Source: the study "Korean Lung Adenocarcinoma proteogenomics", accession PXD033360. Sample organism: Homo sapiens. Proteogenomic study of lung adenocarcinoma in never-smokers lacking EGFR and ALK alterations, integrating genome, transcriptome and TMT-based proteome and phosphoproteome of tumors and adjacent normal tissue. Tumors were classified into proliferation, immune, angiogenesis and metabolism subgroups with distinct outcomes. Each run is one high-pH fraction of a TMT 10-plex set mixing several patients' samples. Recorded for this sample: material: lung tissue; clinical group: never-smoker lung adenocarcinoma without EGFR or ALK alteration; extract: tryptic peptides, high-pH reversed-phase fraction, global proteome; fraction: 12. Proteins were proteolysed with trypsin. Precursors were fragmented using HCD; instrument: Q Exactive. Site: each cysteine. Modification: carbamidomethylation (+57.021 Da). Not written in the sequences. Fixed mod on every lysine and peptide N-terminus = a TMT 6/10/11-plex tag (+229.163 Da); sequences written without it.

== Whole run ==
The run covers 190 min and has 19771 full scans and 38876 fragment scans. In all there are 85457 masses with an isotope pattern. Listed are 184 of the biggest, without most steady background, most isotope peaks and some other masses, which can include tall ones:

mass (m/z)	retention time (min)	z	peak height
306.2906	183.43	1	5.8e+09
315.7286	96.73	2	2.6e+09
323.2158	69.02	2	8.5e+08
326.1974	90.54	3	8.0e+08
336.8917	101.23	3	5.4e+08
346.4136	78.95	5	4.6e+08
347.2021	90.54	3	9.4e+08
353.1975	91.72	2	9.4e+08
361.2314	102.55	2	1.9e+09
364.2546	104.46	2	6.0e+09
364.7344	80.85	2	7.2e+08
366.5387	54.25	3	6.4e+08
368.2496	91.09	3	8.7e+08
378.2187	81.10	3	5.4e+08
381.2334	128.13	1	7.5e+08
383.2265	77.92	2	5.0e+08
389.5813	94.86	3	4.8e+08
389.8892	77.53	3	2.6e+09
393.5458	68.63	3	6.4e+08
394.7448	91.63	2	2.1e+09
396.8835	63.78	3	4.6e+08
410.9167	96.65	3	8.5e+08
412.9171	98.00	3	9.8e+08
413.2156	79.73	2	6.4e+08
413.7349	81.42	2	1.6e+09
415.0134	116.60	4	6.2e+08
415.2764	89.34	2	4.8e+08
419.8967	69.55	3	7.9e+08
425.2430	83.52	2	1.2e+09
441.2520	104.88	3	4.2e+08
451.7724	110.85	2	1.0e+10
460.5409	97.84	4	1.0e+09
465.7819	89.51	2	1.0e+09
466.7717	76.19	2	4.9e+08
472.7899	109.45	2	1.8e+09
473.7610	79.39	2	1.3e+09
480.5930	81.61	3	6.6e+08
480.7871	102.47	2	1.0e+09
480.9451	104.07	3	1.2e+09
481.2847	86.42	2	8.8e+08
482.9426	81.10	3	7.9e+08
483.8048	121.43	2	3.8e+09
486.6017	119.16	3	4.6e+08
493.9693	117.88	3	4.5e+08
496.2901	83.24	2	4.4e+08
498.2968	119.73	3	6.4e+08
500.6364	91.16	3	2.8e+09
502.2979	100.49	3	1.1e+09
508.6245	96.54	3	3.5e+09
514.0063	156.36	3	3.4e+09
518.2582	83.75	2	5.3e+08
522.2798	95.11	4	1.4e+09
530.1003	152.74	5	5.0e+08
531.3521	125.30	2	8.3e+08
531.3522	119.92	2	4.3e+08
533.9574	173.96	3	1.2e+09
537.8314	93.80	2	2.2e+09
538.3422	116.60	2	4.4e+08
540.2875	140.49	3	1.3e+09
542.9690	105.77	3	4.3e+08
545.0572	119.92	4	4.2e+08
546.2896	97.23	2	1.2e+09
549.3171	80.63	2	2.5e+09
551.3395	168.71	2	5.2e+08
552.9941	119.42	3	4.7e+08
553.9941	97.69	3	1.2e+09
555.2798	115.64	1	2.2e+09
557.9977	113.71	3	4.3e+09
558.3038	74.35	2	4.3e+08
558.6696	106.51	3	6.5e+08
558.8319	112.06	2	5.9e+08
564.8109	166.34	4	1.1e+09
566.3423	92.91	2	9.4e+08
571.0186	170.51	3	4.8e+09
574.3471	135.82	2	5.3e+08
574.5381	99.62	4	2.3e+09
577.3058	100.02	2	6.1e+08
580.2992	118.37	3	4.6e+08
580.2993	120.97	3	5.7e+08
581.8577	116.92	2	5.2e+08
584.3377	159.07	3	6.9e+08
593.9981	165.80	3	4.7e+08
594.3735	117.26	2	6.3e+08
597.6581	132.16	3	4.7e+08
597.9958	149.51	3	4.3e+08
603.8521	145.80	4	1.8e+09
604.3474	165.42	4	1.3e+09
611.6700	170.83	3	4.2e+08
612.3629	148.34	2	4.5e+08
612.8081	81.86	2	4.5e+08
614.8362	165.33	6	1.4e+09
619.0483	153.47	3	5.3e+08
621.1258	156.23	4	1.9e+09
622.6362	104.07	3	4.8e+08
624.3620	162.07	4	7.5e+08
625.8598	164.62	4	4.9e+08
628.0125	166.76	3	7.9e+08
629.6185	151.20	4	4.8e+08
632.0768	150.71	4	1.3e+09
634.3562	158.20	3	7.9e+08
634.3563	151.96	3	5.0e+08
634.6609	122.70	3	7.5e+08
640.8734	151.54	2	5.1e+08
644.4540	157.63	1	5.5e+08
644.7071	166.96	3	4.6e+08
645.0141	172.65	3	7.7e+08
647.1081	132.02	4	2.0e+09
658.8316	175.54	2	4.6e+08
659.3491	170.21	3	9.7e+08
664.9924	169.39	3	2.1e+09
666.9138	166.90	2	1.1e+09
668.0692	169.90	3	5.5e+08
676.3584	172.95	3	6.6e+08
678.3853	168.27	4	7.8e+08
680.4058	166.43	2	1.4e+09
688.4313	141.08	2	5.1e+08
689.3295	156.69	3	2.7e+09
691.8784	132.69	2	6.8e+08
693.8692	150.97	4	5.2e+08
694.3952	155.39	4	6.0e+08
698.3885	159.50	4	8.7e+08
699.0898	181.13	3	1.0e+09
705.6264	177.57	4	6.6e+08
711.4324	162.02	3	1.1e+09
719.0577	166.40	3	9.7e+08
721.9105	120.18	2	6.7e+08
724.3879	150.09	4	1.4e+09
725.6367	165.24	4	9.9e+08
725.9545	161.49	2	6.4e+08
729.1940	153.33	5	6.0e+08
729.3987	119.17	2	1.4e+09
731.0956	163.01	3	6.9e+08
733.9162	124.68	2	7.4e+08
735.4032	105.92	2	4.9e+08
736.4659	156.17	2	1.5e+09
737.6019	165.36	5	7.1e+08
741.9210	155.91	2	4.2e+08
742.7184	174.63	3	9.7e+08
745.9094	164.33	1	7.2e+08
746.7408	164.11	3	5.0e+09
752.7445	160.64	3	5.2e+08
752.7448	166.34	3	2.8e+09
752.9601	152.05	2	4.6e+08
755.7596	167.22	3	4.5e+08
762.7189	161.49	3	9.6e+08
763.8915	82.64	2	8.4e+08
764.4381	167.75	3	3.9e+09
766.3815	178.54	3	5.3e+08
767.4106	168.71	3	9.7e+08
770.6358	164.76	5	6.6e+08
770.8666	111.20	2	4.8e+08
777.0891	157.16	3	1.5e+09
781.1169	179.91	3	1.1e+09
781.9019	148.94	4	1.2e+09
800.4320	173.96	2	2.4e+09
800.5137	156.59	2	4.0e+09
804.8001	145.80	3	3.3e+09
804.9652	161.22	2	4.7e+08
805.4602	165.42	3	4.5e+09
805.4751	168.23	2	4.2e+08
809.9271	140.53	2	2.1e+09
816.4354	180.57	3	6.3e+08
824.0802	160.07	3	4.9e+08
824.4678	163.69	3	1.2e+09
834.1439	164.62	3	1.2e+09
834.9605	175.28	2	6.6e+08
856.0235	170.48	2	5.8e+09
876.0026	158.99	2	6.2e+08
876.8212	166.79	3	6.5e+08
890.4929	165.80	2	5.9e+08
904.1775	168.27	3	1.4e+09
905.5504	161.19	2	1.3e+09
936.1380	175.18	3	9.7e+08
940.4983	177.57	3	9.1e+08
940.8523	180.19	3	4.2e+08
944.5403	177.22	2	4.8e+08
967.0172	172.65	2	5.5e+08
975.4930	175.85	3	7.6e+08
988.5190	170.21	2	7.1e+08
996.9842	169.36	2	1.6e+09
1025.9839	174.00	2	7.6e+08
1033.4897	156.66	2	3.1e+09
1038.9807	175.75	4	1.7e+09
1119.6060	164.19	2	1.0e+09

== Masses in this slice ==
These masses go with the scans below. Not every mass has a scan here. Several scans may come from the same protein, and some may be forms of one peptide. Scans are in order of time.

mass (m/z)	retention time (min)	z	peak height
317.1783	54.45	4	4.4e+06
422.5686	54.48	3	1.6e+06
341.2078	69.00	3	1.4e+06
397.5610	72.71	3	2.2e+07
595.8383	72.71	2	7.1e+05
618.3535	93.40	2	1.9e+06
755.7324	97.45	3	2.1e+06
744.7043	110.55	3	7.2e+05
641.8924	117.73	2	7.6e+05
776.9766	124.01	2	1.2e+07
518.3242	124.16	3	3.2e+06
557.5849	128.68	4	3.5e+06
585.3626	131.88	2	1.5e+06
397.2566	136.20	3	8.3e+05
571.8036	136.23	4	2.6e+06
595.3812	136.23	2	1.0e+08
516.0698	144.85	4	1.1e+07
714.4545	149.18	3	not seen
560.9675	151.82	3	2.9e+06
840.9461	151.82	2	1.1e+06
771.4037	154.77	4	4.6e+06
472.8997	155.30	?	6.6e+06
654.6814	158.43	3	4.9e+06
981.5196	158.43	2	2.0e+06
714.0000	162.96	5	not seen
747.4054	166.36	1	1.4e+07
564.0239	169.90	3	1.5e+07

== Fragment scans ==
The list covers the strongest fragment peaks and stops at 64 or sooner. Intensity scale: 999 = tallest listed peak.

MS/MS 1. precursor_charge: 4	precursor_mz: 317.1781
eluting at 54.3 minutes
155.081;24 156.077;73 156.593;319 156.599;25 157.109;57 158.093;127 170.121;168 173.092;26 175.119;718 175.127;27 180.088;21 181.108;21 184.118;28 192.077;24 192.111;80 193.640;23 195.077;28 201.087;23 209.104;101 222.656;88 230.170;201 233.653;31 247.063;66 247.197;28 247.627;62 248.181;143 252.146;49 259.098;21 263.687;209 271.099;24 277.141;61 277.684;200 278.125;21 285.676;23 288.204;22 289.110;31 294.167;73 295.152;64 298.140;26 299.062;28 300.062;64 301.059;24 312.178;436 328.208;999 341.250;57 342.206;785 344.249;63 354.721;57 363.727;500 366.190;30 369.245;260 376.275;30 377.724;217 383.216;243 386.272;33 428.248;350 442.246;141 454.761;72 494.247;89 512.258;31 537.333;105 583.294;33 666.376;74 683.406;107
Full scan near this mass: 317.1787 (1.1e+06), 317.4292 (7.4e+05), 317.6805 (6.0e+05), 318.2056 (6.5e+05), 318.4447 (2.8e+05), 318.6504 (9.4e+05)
Leading candidate: RPAEAEAHR - 0.99
From: Flotillin-2 (FLOT2, Q14254)
Marked peaks:
y2++ 156.593
y1-H2O+ 157.109
y1-NH3+ 158.093
AE-CO internal 173.092
y1+ 175.119
AH-CO internal 181.108
y3++ 192.111
b1++ 193.640
AE internal 201.087
AH internal 209.104
intact tag 230.170
b2-NH3++ 233.653
y4-H2O++ 247.627
b3++ 277.684
y2-H2O+ 294.167
y2-NH3+ 295.152
PAE internal 298.140
y2+ 312.178
b4++ 342.206
y3-NH3+ 366.190
b5++ 377.724
y3+ 383.216
b1+ 386.272
b6++ 442.246
y4-H2O+ 494.247
y4+ 512.258
b3-NH3+ 537.333
y5+ 583.294
b4-NH3+ 666.376
b4+ 683.406

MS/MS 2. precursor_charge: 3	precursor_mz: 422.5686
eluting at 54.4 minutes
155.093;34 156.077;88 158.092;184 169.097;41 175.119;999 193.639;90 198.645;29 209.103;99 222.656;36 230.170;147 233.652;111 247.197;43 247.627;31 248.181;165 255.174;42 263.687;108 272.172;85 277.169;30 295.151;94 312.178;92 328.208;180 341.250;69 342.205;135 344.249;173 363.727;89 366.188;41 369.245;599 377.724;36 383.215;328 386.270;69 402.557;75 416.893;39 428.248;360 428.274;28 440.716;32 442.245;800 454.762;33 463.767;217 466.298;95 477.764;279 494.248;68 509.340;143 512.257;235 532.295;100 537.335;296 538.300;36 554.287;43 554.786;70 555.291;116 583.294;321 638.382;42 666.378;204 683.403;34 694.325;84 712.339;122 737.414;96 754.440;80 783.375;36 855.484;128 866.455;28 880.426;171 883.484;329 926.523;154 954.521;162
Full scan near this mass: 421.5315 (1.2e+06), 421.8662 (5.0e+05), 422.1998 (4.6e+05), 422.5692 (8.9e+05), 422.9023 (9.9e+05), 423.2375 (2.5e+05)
The same neutral mass as scan 1, in a different charge state and at about the same time. The peaks in common include that scan's b4++, b5++, b6++, y1+, y2+, y3+, y4+ and y5+.
Leading candidate: RPAEAEAHR - 0.99
From: Flotillin-2 (FLOT2, Q14254)
Marked peaks:
y1-NH3+ 158.092
PA internal 169.097
y1+ 175.119
b1++ 193.639
AH internal 209.103
intact tag 230.170
b2-NH3++ 233.652
y4-H2O++ 247.627
y2-NH3+ 295.151
y2+ 312.178
b4++ 342.205
y3-NH3+ 366.188
b5++ 377.724
y3+ 383.215
b1+ 386.270
precursor-NH3+++ 416.893
y8++ 440.716
b6++ 442.245
b2-NH3+ 466.298
b7++ 477.764
y4-H2O+ 494.248
y4+ 512.257
b3-NH3+ 537.335
y5+ 583.294
b4-NH3+ 666.378
b4+ 683.403
y6-H2O+ 694.325
y6+ 712.339
b5-NH3+ 737.414
b5+ 754.440
y7+ 783.375
a6+ 855.484
b6-NH3+ 866.455
y8+ 880.426
b6+ 883.484
a7+ 926.523
b7+ 954.521

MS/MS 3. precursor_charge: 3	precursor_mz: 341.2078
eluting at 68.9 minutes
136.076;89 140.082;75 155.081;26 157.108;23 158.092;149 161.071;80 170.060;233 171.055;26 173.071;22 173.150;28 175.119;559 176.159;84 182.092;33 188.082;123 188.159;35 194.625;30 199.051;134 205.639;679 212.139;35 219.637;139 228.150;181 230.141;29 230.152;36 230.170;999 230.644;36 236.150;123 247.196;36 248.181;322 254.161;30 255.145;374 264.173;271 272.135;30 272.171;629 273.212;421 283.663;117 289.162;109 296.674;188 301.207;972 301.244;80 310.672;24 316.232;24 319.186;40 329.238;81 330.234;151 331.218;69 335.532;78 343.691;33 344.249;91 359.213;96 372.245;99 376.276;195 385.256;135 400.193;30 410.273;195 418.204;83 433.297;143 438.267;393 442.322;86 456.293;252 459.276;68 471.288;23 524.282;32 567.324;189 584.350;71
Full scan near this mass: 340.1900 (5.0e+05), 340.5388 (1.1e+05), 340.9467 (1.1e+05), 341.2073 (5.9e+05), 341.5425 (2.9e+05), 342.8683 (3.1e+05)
Leading candidate: AHQALPR - 0.99
From: Centrosomal protein of 290 kDa (CEP290, O15078)
Marked peaks:
y1-H2O+ 157.108
y1-NH3+ 158.092
y1+ 175.119
b2++ 219.637
intact tag 230.170
y2-H2O+ 254.161
y2-NH3+ 255.145
y2+ 272.171
a1+ 273.212
b3++ 283.663
b1+ 301.207
b4-NH3++ 310.672
b4++ 319.186
precursor-NH3+++ 335.532
y3+ 385.256
a2+ 410.273
b2+ 438.267
y4+ 456.293
y5-NH3+ 567.324
y5+ 584.350

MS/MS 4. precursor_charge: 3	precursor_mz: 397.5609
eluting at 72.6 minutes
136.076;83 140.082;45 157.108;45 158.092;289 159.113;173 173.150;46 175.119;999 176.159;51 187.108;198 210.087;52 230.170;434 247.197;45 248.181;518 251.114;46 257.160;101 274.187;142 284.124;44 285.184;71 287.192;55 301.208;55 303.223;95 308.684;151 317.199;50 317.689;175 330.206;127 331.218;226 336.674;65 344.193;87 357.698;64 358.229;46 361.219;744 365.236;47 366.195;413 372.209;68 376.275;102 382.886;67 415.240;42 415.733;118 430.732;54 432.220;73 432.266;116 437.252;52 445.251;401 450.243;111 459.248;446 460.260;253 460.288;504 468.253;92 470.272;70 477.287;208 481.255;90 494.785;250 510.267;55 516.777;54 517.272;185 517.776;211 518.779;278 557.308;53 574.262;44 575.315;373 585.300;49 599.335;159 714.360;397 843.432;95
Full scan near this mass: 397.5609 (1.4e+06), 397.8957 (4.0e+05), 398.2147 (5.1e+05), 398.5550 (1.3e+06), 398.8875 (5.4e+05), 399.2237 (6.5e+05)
Leading candidate: TERDVSVR - 0.99
From: AP-2 complex subunit alpha-1 (AP2A1, O95782) (or a close relative)
Marked peaks:
y1-H2O+ 157.108
y1-NH3+ 158.092
VS-CO internal 159.113
y1+ 175.119
VS internal 187.108
intact tag 230.170
y2-NH3+ 257.160
y2+ 274.187
a1+ 303.223
b3++ 308.684
b1+ 331.218
y3-NH3+ 344.193
y6-NH3++ 357.698
y3+ 361.219
b4++ 366.195
b5++ 415.733
y7++ 430.732
a2+ 432.266
b6-H2O++ 450.243
b6++ 459.248
b2+ 460.260
y4+ 460.288
y5-H2O+ 557.308
y5+ 575.315
b3-NH3+ 599.335
b4-NH3+ 714.360
y7-NH3+ 843.432

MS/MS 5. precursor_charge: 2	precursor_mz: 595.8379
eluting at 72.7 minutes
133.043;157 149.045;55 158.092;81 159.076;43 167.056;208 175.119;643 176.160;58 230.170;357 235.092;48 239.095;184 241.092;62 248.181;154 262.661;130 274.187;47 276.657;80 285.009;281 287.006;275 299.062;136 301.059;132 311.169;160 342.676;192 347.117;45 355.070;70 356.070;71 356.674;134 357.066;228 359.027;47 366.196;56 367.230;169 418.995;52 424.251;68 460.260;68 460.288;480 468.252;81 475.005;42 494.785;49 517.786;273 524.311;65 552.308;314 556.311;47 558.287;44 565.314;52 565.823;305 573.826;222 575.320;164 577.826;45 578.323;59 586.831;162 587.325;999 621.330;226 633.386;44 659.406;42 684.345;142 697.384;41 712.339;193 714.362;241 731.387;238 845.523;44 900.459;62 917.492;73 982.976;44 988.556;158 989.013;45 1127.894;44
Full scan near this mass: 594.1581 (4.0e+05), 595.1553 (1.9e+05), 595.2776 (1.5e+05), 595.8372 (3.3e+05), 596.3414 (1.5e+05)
Same neutral mass as scan 4, in a different charge state and at about the same time. The peaks in common include that scan's b2+, b4++, y1+, y2+, y4+ and y5+.
Leading candidate: TERDVSVR - 0.95
From: AP-2 complex subunit alpha-1 (AP2A1, O95782) (or a close relative)
Marked peaks:
y1-NH3+ 158.092
y1+ 175.119
intact tag 230.170
y2+ 274.187
b4++ 366.196
b2+ 460.260
y4+ 460.288
y5-NH3+ 558.287
y5+ 575.320
precursor-H2O++ 586.831
precursor-NH3++ 587.325
b4-NH3+ 714.362
b4+ 731.387
b6-NH3+ 900.459
b6+ 917.492

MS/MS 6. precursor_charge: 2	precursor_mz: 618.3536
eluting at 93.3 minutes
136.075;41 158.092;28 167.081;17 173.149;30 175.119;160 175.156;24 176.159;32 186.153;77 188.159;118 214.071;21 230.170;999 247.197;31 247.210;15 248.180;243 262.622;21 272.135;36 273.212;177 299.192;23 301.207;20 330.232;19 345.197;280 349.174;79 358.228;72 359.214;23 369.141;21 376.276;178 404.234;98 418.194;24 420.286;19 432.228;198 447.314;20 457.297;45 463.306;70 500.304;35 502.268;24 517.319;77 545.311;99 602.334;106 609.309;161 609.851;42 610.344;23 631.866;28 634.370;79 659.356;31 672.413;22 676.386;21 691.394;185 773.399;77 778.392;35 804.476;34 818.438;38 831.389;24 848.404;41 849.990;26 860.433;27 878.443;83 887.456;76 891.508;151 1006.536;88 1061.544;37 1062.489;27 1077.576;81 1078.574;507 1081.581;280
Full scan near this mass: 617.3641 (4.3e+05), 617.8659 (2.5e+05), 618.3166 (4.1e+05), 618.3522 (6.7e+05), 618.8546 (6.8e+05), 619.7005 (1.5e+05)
Leading candidate: DSLGGNSK - 0.99
From: Kinesin-like protein KIF13B (KIF13B, Q9NQT8) (or a close relative)
Marked peaks:
intact tag 230.170
b1+ 345.197
y1+ 376.276
a2+ 404.234
b2+ 432.228
y2+ 463.306
a3+ 517.319
b3+ 545.311
b4+ 602.334
y4+ 634.370
b5+ 659.356
y5+ 691.394
b6+ 773.399
y6+ 804.476
b7+ 860.433
y7+ 891.508

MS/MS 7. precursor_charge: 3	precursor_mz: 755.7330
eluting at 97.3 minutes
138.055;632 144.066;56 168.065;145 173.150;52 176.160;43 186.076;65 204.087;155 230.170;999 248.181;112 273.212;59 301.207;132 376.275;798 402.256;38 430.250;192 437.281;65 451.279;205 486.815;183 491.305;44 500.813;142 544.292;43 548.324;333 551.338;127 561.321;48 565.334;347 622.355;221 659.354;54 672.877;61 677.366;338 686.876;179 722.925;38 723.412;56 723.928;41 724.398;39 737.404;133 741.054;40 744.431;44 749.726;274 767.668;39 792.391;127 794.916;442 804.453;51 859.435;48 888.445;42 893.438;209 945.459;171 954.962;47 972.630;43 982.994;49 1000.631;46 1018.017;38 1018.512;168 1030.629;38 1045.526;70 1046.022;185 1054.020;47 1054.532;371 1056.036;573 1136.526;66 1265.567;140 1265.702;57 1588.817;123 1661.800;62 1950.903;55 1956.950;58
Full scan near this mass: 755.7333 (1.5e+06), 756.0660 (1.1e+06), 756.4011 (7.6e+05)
Leading candidate: AENKVENETDEGDK - 0.99
From: SWI/SNF complex subunit SMARCC1 (SMARCC1, Q92922)
Marked peaks:
intact tag 230.170
a1+ 273.212
b1+ 301.207
y1+ 376.275
a2+ 402.256
b2+ 430.250
b4++ 451.279
y2+ 491.305
b5++ 500.813
b3+ 544.292
y3+ 548.324
b6++ 565.334
b7++ 622.355
y4-H2O+ 659.354
y4+ 677.366
b8++ 686.876
b9++ 737.404
precursor-H2O+++ 749.726
y5+ 792.391
b10++ 794.916
b11++ 859.435
y6+ 893.438
b13++ 945.459
y13++ 982.994
y8+ 1136.526
y9+ 1265.567
b10+ 1588.817

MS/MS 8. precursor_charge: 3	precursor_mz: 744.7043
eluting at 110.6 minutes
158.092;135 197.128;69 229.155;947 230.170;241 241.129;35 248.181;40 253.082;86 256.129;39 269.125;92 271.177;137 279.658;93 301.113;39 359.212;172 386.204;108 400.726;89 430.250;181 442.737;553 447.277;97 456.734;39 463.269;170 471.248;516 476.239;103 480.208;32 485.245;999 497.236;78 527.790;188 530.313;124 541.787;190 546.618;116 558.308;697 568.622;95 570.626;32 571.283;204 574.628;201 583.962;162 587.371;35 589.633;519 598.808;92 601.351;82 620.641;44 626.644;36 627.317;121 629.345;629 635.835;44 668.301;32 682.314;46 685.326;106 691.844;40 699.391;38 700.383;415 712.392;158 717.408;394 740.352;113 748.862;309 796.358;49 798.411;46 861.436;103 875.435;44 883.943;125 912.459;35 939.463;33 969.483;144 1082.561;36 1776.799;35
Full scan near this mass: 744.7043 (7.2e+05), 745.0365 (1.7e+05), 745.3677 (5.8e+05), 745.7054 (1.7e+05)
Leading candidate: none found

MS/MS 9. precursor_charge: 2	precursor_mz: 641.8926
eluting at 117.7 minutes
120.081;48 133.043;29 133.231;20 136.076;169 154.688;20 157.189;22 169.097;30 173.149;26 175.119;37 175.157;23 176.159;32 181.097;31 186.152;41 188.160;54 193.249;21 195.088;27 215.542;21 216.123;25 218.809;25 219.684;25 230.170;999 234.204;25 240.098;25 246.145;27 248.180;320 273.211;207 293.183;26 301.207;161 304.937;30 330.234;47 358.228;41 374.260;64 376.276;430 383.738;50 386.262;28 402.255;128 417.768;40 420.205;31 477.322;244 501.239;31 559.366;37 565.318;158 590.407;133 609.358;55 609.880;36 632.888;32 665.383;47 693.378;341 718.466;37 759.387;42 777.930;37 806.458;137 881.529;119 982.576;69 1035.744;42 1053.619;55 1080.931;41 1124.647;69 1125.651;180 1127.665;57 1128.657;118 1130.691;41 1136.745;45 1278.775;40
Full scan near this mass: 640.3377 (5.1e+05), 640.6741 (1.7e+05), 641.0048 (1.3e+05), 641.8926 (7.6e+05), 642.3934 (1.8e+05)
Leading candidate: ATYQLTK - 0.99
From: Valine--tRNA ligase, mitochondrial (VARS2, Q5ST30)
Marked peaks:
immonium Y 136.076
intact tag 230.170
a1+ 273.211
b1+ 301.207
a2+ 374.260
y1+ 376.276
b2+ 402.255
y2+ 477.322
b3+ 565.318
y3+ 590.407
precursor-H2O++ 632.888
a4+ 665.383
b4+ 693.378
y4+ 718.466
b5+ 806.458
y5+ 881.529
y6+ 982.576

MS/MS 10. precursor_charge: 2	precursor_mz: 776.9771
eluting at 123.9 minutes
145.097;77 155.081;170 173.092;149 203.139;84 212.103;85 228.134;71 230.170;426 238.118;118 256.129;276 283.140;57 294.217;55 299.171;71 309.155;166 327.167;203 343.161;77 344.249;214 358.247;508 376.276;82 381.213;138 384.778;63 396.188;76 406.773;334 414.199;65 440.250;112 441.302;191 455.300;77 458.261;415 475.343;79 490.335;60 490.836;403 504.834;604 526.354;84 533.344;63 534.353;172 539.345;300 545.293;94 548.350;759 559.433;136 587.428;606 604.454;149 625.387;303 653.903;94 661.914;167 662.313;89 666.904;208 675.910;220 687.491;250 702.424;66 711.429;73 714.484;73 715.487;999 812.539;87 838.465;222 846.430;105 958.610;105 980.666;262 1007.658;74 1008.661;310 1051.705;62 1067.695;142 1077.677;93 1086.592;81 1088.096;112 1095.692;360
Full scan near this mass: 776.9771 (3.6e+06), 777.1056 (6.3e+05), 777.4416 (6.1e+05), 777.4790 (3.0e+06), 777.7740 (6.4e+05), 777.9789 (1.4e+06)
Leading candidate: KQPPVSPGTAL - 0.99
From: High mobility group protein HMG-I/HMG-Y (HMGA1, P17096)
Marked peaks:
TA-CO internal 145.097
PG internal 155.081
TA internal 173.092
y2+ 203.139
intact tag 230.170
PGT-H2O internal 238.118
PGT internal 256.129
PGTA internal 327.167
SPGT internal 343.161
PPVS internal 381.213
y5-H2O+ 440.250
y5+ 458.261
b5++ 504.834
b6-H2O++ 539.345
y6+ 545.293
b6++ 548.350
a1+ 559.433
b1+ 587.428
b8++ 625.387
b9-H2O++ 666.904
b9++ 675.910
a2+ 687.491
b10-H2O++ 702.424
b10++ 711.429
b2+ 715.487
b3+ 812.539
y9+ 838.465
a5+ 980.666
b5+ 1008.661
a6+ 1067.695
b6-H2O+ 1077.677
b6+ 1095.692

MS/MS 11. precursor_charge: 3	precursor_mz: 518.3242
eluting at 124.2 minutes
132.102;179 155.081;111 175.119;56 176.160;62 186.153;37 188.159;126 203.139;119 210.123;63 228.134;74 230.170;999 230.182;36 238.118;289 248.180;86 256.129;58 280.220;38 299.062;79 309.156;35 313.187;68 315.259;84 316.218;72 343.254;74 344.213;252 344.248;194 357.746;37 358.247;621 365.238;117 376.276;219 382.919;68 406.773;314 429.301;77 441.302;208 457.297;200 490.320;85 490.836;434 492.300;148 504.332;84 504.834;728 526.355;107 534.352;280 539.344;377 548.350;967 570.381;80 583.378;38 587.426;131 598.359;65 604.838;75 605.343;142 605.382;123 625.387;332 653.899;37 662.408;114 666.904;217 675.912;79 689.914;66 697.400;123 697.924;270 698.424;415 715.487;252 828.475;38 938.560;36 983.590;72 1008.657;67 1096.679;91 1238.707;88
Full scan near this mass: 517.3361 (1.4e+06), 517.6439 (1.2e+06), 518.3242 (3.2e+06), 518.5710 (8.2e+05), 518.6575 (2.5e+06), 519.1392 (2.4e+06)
Same neutral mass as scan 10, in a different charge state and at about the same time. Shared peaks include scan 10's b1+, b2+, b5+, b5++, b6++, b8++, b9++ and y2+.
Leading candidate: KQPPVSPGTAL - 0.90
From: High mobility group protein HMG-I/HMG-Y (HMGA1, P17096)
Marked peaks:
y1+ 132.102
y2+ 203.139
intact tag 230.170
PGT-H2O internal 238.118
PGT internal 256.129
b2++ 358.247
b3++ 406.773
b5++ 504.834
b6-H2O++ 539.344
b6++ 548.350
b1+ 587.426
b8++ 625.387
b9-H2O++ 666.904
b9++ 675.912
b2+ 715.487
b5+ 1008.657

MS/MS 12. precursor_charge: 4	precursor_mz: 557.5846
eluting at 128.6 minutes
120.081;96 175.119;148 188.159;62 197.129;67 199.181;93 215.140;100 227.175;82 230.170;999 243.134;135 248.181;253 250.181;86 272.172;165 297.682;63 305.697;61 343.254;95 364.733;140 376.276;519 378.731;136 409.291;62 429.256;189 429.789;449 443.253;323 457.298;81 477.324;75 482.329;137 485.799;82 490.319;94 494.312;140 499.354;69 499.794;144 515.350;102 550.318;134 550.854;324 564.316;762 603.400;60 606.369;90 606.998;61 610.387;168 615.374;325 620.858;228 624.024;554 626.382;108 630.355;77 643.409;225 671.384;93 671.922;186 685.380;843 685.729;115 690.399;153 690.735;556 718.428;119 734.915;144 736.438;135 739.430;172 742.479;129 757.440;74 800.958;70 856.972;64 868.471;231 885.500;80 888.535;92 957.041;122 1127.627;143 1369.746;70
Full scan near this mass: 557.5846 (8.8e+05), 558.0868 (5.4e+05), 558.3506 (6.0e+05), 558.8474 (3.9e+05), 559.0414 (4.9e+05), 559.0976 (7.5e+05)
Leading candidate: IRQEEIEIEVVQRK - 0.99
From: Flotillin-2 (FLOT2, Q14254)
Marked peaks:
EI-CO internal 215.140
intact tag 230.170
EI internal 243.134
b2++ 250.181
b3-NH3++ 305.697
b1+ 343.254
y1+ 376.276
b4++ 378.731
y5++ 429.789
b5++ 443.253
b2-NH3+ 482.329
y6-NH3++ 485.799
y6++ 494.312
b2+ 499.354
b6++ 499.794
y2-NH3+ 515.350
y7++ 550.854
b7++ 564.316
y8-H2O++ 606.369
b3-NH3+ 610.387
y8++ 615.374
b8++ 620.858
y3-NH3+ 643.409
y9++ 671.922
b9++ 685.380
b10++ 734.915
y10++ 736.438
b4-NH3+ 739.430
y4-NH3+ 742.479
y11++ 800.958
b5-NH3+ 868.471
b5+ 885.500
b7+ 1127.627
b9+ 1369.746

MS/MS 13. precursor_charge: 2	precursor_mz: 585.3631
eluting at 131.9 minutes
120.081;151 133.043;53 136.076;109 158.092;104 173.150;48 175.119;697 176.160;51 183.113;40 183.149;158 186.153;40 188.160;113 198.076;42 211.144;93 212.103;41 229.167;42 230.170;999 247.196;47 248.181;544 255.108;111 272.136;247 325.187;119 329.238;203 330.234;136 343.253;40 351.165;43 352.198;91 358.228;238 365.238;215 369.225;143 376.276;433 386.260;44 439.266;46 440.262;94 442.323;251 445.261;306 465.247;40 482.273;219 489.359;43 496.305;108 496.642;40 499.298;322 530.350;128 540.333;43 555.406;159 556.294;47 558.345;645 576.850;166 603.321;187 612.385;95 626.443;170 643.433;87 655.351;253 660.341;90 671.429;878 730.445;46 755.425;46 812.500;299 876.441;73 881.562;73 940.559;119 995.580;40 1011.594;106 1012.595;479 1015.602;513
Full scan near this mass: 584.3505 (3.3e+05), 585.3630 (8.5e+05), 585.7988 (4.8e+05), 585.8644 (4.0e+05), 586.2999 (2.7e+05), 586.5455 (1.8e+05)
Leading candidate: QSLLPINR - 0.99
From: Tight junction-associated protein 1 (TJAP1, Q5JTD0)
Marked peaks:
y1-NH3+ 158.092
y1+ 175.119
intact tag 230.170
y2-NH3+ 272.136
PIN internal 325.187
a1+ 330.234
b1+ 358.228
b2+ 445.261
y4-NH3+ 482.273
y4+ 499.298
a3+ 530.350
b3-H2O+ 540.333
b3+ 558.345
precursor-NH3++ 576.850
y5+ 612.385
a4+ 643.433
b4+ 671.429
y7+ 812.500
b6+ 881.562

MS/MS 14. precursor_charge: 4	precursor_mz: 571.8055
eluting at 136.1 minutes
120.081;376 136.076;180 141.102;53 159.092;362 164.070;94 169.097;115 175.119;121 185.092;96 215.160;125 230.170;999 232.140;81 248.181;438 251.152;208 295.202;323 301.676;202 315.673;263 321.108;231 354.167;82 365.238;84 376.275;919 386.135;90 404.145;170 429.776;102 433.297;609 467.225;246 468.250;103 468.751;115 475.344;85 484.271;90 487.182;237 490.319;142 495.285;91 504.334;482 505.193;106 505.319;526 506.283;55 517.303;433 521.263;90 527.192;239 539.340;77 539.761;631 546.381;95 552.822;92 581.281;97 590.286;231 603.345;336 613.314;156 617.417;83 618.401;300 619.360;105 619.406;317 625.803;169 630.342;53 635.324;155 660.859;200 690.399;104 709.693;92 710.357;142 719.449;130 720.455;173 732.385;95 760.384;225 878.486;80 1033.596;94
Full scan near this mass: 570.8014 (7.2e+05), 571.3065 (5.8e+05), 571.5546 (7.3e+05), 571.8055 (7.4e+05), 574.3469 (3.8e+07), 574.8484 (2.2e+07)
Leading candidate: RDEFWDTAPAFEGRK selected as M+1 - 0.99
From: Ubiquitin domain-containing protein 1 (UBTD1, Q9HAC8) (or a close relative)
Marked peaks:
immonium F 120.081
immonium W 159.092
intact tag 230.170
b2++ 251.152
y3++ 295.202
b3++ 315.673
y1+ 376.275
b2-NH3+ 484.271
y7++ 517.303
b6++ 539.761
y8++ 552.822
b7-H2O++ 581.281
b7++ 590.286
y9++ 603.345
b3-NH3+ 613.314
b8++ 625.803
b3+ 630.342
y10++ 660.859
b4-NH3+ 760.384
y7+ 1033.596

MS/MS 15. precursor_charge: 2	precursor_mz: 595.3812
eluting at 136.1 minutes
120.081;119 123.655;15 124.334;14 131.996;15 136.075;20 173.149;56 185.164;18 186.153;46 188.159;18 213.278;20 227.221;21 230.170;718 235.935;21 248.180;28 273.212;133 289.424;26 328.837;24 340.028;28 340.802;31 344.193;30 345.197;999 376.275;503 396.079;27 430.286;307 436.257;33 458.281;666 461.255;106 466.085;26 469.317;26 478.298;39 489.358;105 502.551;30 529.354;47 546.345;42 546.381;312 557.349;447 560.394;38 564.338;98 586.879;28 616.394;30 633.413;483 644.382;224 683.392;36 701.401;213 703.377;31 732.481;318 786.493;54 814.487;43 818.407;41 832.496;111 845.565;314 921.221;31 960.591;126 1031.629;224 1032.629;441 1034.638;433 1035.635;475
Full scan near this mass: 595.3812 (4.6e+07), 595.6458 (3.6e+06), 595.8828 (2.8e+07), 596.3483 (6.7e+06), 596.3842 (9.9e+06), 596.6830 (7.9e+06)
Leading candidate: DIVSGLK - 0.75 or DLVSGLK - 0.20
These differ only by I and L, which have the same mass.
From: Rho GDP-dissociation inhibitor 2 (ARHGDIB, P52566) (or a close relative)
Marked peaks for the leading candidate:
intact tag 230.170
b1+ 345.197
y1+ 376.275
a2+ 430.286
b2+ 458.281
y2+ 489.358
a3+ 529.354
y3+ 546.381
b3+ 557.349
y4+ 633.413
b4+ 644.382
b5-H2O+ 683.392
b5+ 701.401
y5+ 732.481
a6+ 786.493
b6+ 814.487
y6+ 845.565

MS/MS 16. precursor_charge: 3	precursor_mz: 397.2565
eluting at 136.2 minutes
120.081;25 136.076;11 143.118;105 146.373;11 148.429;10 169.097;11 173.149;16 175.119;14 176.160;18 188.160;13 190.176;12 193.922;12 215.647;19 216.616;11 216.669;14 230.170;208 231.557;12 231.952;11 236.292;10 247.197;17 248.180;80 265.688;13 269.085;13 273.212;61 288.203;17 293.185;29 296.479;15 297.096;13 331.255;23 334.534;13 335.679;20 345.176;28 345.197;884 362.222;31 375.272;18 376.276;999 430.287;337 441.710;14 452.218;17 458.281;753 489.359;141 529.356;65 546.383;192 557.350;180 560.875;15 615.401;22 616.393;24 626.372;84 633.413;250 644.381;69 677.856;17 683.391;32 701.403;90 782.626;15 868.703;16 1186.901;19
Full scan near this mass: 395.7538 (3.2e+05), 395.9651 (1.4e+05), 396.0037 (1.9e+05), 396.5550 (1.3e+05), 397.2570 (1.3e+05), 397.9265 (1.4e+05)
Leading candidate: DIVSGLK - 0.75 or DLVSGLK - 0.20
These differ only by I and L, which have the same mass.
From: Rho GDP-dissociation inhibitor 2 (ARHGDIB, P52566) (or a close relative)
Marked peaks for the leading candidate:
intact tag 230.170
b1+ 345.197
y1+ 376.276
a2+ 430.287
b2+ 458.281
y2+ 489.359
a3+ 529.356
y3+ 546.383
b3+ 557.350
y4-H2O+ 615.401
b4-H2O+ 626.372
y4+ 633.413
b4+ 644.381
b5-H2O+ 683.391
b5+ 701.403

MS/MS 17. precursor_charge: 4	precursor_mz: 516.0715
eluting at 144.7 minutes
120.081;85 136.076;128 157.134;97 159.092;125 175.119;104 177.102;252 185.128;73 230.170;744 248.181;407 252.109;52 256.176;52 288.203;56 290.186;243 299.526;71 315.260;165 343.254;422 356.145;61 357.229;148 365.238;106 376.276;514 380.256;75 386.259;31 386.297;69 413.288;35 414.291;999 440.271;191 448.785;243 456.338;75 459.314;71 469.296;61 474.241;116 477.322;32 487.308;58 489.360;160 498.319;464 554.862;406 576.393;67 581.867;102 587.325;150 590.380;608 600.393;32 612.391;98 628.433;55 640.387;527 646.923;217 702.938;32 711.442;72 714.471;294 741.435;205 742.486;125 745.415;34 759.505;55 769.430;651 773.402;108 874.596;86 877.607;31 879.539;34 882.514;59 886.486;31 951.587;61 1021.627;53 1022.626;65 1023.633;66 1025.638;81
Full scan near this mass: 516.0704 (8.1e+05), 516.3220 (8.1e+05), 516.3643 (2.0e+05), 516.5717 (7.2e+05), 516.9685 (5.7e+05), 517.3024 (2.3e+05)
Leading candidate: IAPEELALVHNLRK - 0.99
From: Small ribosomal subunit protein mS29 (DAP3, P51398)
Marked peaks:
LA-CO internal 157.134
LA internal 185.128
intact tag 230.170
HN internal 252.109
y5+++ 299.526
a1+ 315.260
b1+ 343.254
PEE internal 356.145
y1+ 376.276
y4++ 380.256
a2+ 386.297
b2+ 414.291
y5-NH3++ 440.271
y5++ 448.785
y6++ 498.319
y7++ 554.862
y8-NH3++ 581.867
y8++ 590.380
a4+ 612.391
y3-NH3+ 628.433
b4+ 640.387
y9++ 646.923
y10++ 711.442
a5+ 741.435
y4+ 759.505
b5+ 769.430
y5-NH3+ 879.539
b6+ 882.514

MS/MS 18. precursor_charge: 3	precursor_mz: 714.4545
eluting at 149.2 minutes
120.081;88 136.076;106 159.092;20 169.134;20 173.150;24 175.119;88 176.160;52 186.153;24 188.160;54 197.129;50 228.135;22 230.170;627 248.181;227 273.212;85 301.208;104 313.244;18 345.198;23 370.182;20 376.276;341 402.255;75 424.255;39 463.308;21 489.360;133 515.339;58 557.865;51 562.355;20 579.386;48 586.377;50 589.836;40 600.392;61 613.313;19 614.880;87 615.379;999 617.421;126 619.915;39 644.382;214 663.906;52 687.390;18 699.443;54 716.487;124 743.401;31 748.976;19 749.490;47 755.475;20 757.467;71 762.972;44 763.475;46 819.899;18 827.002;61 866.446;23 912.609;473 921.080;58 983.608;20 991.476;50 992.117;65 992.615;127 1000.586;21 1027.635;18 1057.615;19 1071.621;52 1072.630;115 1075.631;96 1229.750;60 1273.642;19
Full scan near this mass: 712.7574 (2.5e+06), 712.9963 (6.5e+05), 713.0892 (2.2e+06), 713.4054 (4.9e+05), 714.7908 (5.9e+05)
Leading candidate: ATLEIKDPVVQIK - 0.99
From: HEAT repeat-containing protein 5A (HEATR5A, Q86XA9)
Marked peaks:
PV-CO internal 169.134
PV internal 197.129
VQ internal 228.135
intact tag 230.170
a1+ 273.212
b1+ 301.208
y1+ 376.276
b2+ 402.255
PVVQ internal 424.255
y2+ 489.360
b3+ 515.339
b6++ 557.865
IKD internal 586.377
y3-NH3+ 600.392
b7++ 615.379
y3+ 617.421
b4+ 644.382
b8++ 663.906
y4+ 716.487
y9++ 749.490
b5+ 757.467
b10++ 762.972
b10++ 13C 763.475
b11++ 827.002
y6+ 912.609
y12++ 921.080
y7+ 1027.635
b7+ 1229.750

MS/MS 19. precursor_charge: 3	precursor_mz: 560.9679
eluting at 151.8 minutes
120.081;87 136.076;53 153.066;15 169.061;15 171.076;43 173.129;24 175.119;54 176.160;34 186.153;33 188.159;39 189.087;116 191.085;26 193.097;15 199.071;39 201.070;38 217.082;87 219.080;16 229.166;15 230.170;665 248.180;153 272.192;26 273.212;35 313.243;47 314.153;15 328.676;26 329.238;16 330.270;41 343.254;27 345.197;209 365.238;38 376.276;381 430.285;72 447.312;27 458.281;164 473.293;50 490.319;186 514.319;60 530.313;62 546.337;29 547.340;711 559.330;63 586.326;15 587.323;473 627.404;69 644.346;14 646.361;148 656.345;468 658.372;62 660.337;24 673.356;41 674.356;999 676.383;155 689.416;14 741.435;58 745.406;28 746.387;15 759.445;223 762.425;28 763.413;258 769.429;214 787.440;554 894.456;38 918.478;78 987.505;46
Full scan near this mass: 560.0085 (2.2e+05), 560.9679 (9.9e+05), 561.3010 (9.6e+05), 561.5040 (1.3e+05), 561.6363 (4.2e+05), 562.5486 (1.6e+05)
Leading candidate: DIESLMSEGNK - 0.99
From: Kinesin-like protein KIF13B (KIF13B, Q9NQT8) (or a close relative)
Marked peaks:
ES-CO internal 189.087
MS-CO internal 191.085
ES-H2O internal 199.071
MS-H2O internal 201.070
ES internal 217.082
MS internal 219.080
intact tag 230.170
b1+ 345.197
y1+ 376.276
a2+ 430.285
b2+ 458.281
y2-NH3+ 473.293
y2+ 490.319
y3-NH3+ 530.313
y3+ 547.340
a3+ 559.330
b3+ 587.323
a4+ 646.361
b4-H2O+ 656.345
y4-H2O+ 658.372
y10-NH3++ 660.337
b4+ 674.356
y4+ 676.383
y5-H2O+ 745.406
y5-NH3+ 746.387
a5+ 759.445
y5+ 763.413
b5-H2O+ 769.429
b5+ 787.440
y6+ 894.456
b6+ 918.478
b7-H2O+ 987.505

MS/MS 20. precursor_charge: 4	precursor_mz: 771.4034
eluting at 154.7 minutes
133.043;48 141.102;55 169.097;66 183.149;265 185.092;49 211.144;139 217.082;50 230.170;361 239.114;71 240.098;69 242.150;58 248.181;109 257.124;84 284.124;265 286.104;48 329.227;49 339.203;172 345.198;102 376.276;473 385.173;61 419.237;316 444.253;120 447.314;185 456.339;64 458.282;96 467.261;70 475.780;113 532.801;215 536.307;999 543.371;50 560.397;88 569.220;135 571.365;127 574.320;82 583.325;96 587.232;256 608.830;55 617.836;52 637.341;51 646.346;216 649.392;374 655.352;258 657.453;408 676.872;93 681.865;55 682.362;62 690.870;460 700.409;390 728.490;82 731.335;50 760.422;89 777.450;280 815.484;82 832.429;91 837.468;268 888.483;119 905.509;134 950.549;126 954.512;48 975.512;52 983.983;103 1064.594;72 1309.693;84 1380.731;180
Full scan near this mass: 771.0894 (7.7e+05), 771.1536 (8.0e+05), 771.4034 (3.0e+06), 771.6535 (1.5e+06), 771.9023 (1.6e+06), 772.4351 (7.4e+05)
Leading candidate: DIIEHLNTSGAPADTSDPLQQICK selected as M+1 - 0.99
From: Nuclear pore glycoprotein p62 (NUP62, P37198)
Marked peaks:
immonium C(cam) 133.043
AP-CO internal 141.102
AP internal 169.097
PL-CO internal 183.149
PL internal 211.144
DT internal 217.082
intact tag 230.170
LQ internal 242.150
QQ internal 257.124
PAD internal 284.124
PLQ internal 339.203
b1+ 345.198
y1+ 376.276
PADT internal 385.173
b5++ 419.237
b2+ 458.282
PLQQ internal 467.261
b6++ 475.780
b7++ 532.801
y2+ 536.307
a3+ 543.371
b3+ 571.365
b8-H2O++ 574.320
b8++ 583.325
PADTSD internal 587.232
b9-H2O++ 617.836
b10-H2O++ 646.346
y3+ 649.392
b10++ 655.352
b11-H2O++ 681.865
b11-NH3++ 682.362
b11++ 690.870
b4+ 700.409
y4-NH3+ 760.422
y4+ 777.450
b14++ 832.429
b5+ 837.468
y5-NH3+ 888.483
y5+ 905.509
b6+ 950.549
b17++ 983.983
b7+ 1064.594
b10+ 1309.693
b11+ 1380.731

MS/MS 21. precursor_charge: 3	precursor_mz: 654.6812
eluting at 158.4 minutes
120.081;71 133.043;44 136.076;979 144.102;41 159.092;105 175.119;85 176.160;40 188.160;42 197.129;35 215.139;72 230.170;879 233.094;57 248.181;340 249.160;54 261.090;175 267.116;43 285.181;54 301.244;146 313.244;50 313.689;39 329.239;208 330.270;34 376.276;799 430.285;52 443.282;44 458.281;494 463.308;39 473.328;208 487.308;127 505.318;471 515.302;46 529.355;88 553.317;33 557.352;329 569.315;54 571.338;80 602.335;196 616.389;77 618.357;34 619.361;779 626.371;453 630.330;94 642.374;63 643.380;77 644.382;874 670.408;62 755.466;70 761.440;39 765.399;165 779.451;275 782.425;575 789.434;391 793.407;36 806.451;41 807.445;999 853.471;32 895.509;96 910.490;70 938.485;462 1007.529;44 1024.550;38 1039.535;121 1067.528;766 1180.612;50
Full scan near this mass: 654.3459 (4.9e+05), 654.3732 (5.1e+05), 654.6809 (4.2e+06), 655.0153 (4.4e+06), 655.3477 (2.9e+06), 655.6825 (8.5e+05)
Leading candidate: VEVSYMEIYNEK - 0.99
From: Kinesin-like protein KIF13B (KIF13B, Q9NQT8) (or a close relative)
Marked peaks:
immonium Y 136.076
intact tag 230.170
ME-CO internal 233.094
ME internal 261.090
a1+ 301.244
b1+ 329.239
y1+ 376.276
a2+ 430.285
b2+ 458.281
y2-H2O+ 487.308
y2+ 505.318
a3+ 529.355
b3+ 557.352
y3-NH3+ 602.335
a4+ 616.389
y3+ 619.361
b4-H2O+ 626.371
b4+ 644.382
y4-NH3+ 765.399
a5+ 779.451
y4+ 782.425
b5-H2O+ 789.434
b5+ 807.445
y5+ 895.509
a6+ 910.490
b6+ 938.485
y6-NH3+ 1007.529
y6+ 1024.550
a7+ 1039.535
b7+ 1067.528
b8+ 1180.612

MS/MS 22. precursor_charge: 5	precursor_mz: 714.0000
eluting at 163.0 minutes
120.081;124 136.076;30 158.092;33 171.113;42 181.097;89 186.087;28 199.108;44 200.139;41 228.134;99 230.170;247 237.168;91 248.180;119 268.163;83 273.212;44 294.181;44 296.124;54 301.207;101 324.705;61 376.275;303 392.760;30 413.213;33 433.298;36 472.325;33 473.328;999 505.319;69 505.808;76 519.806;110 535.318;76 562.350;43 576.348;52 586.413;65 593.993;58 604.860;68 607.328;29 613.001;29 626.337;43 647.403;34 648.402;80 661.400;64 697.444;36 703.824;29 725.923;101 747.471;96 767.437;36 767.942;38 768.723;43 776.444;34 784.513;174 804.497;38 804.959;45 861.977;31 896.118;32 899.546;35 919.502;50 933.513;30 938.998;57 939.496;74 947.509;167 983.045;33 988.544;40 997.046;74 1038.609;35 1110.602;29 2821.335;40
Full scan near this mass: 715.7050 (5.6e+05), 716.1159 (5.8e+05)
Leading candidate: APHLVGPHLGLETGNGGGVINLNAFDPTLPK selected as M+2 - 0.80 or APHLVGPHLGLETGNGGGVINLN(+0.98)AFDPTLPK selected as M+1 - 0.15
The extra dalton could be deamidation or an isotope peak.
From: Oxaloacetate tautomerase FAHD2B, mitochondrial (FAHD2B, Q6P2I3) (or a close relative)
Marked peaks for the leading candidate:
immonium F 120.081
NA-CO internal 158.092
LG internal 171.113
PT-H2O internal 181.097
NA internal 186.087
PT internal 199.108
IN-CO internal 200.139
IN internal 228.134
intact tag 230.170
y2++ 237.168
b3++ 268.163
a1+ 273.212
b1+ 301.207
b4++ 324.705
y1+ 376.275
y5++ 392.760
NLNA internal 413.213
y2+ 473.328
b8++ 519.806
b3+ 535.318
b9++ 576.348
y3+ 586.413
b16+++ 593.993
b10++ 604.860
b17+++ 613.001
b4+ 648.402
b11++ 661.400
b12++ 725.923
b5+ 747.471
b13-H2O++ 767.437
b13-H2O++ 13C 767.942
b13++ 776.444
y5+ 784.513
b6+ 804.497
b14++ 804.959
b15++ 861.977
y6+ 899.546
b18-NH3++ 938.998
b18-NH3++ 13C 939.496
b18++ 947.509
b19++ 997.046
b8+ 1038.609
b21++ 1110.602

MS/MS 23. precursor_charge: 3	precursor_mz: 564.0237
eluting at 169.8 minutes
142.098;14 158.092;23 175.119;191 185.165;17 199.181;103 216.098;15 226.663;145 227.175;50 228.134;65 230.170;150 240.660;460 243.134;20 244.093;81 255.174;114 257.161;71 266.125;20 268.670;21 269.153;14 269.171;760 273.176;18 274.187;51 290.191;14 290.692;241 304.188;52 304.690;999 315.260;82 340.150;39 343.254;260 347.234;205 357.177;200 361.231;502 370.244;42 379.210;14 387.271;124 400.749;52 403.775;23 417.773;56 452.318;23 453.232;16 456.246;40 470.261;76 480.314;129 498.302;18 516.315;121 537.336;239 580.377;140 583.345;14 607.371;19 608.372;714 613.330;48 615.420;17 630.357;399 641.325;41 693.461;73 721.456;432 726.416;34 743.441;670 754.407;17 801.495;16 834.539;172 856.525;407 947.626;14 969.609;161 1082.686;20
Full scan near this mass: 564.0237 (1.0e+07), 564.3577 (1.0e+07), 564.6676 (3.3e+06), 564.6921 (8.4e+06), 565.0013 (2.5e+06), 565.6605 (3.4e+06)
Leading candidate: IHGALLILNELVR - 0.99
From: Serine/threonine-protein kinase mTOR (MTOR, P42345)
Marked peaks:
y1-NH3+ 158.092
y1+ 175.119
LL-CO internal 199.181
NE-CO internal 216.098
LL internal 227.175
LN internal 228.134
intact tag 230.170
b2++ 240.660
EL internal 243.134
NE internal 244.093
y2-NH3+ 257.161
HGA internal 266.125
b3++ 269.171
y2+ 274.187
b4++ 304.690
a1+ 315.260
b1+ 343.254
LNE internal 357.177
b5++ 361.231
y3-NH3+ 370.244
HGAL internal 379.210
y3+ 387.271
b6++ 417.773
a2+ 452.318
NELV internal 456.246
ILNE internal 470.261
b2+ 480.314
y4-H2O+ 498.302
y4+ 516.315
b3+ 537.336
a4+ 580.377
b4+ 608.372
y5-NH3+ 613.330
y5+ 630.357
a5+ 693.461
b5+ 721.456
y6-NH3+ 726.416
y6+ 743.441
b6+ 834.539
y7+ 856.525
b7+ 947.626
y8+ 969.609
y9+ 1082.686

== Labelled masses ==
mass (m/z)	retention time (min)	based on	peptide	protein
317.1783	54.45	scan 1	RPAEAEAHR	FLOT2
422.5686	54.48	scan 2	RPAEAEAHR	FLOT2
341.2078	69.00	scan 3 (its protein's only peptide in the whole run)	AHQALPR	CEP290 (rests on one peptide)
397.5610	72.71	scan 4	TERDVSVR	AP2A1 (or a close relative)
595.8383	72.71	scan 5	TERDVSVR	AP2A1 (or a close relative)
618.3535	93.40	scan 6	DSLGGNSK	KIF13B (or a close relative)
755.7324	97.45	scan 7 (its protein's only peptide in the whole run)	AENKVENETDEGDK	SMARCC1 (rests on one peptide)
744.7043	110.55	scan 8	not assigned	-
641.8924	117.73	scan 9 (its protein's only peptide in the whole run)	ATYQLTK	VARS2 (rests on one peptide)
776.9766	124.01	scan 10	KQPPVSPGTAL	HMGA1
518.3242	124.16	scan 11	KQPPVSPGTAL	HMGA1
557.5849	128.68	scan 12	IRQEEIEIEVVQRK	FLOT2
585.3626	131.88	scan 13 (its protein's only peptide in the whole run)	QSLLPINR	TJAP1 (rests on one peptide)
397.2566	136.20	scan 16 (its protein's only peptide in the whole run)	DIVSGLK (I or L uncertain)	ARHGDIB (or a close relative) (rests on one peptide)
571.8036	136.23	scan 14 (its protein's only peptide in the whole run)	RDEFWDTAPAFEGRK selected as M+1	UBTD1 (or a close relative) (rests on one peptide)
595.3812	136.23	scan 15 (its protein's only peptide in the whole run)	DIVSGLK (I or L uncertain)	ARHGDIB (or a close relative) (rests on one peptide)
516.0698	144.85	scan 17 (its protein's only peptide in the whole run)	IAPEELALVHNLRK	DAP3 (rests on one peptide)
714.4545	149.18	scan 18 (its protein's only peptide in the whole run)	ATLEIKDPVVQIK	HEATR5A (rests on one peptide)
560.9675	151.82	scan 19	DIESLMSEGNK	KIF13B (or a close relative)
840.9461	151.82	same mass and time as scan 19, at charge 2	DIESLMSEGNK	KIF13B (or a close relative)
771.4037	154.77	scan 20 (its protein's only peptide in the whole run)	DIIEHLNTSGAPADTSDPLQQICK selected as M+1	NUP62 (rests on one peptide)
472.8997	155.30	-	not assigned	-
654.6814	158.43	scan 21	VEVSYMEIYNEK	KIF13B (or a close relative)
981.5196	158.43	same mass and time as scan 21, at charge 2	VEVSYMEIYNEK	KIF13B (or a close relative)
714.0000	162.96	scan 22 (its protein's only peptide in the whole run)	APHLVGPHLGLETGNGGGVINLNAFDPTLPK selected as M+2 (uncertain)	FAHD2B (or a close relative) (rests on one peptide)
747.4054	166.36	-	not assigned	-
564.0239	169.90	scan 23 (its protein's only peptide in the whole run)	IHGALLILNELVR	MTOR (rests on one peptide)

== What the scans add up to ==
- Scans 1, 2 and 12: 2 peptides of Flotillin-2 (FLOT2, Q14254). These scans cover residues 252-265 and 288-296 of its 428 residues.
- Scans 6, 19 and 21: 3 peptides of Kinesin-like protein KIF13B (KIF13B, Q9NQT8). These scans cover residues 146-157, 196-206 and 316-323 of its 1826 residues. Each could also come from a close relative.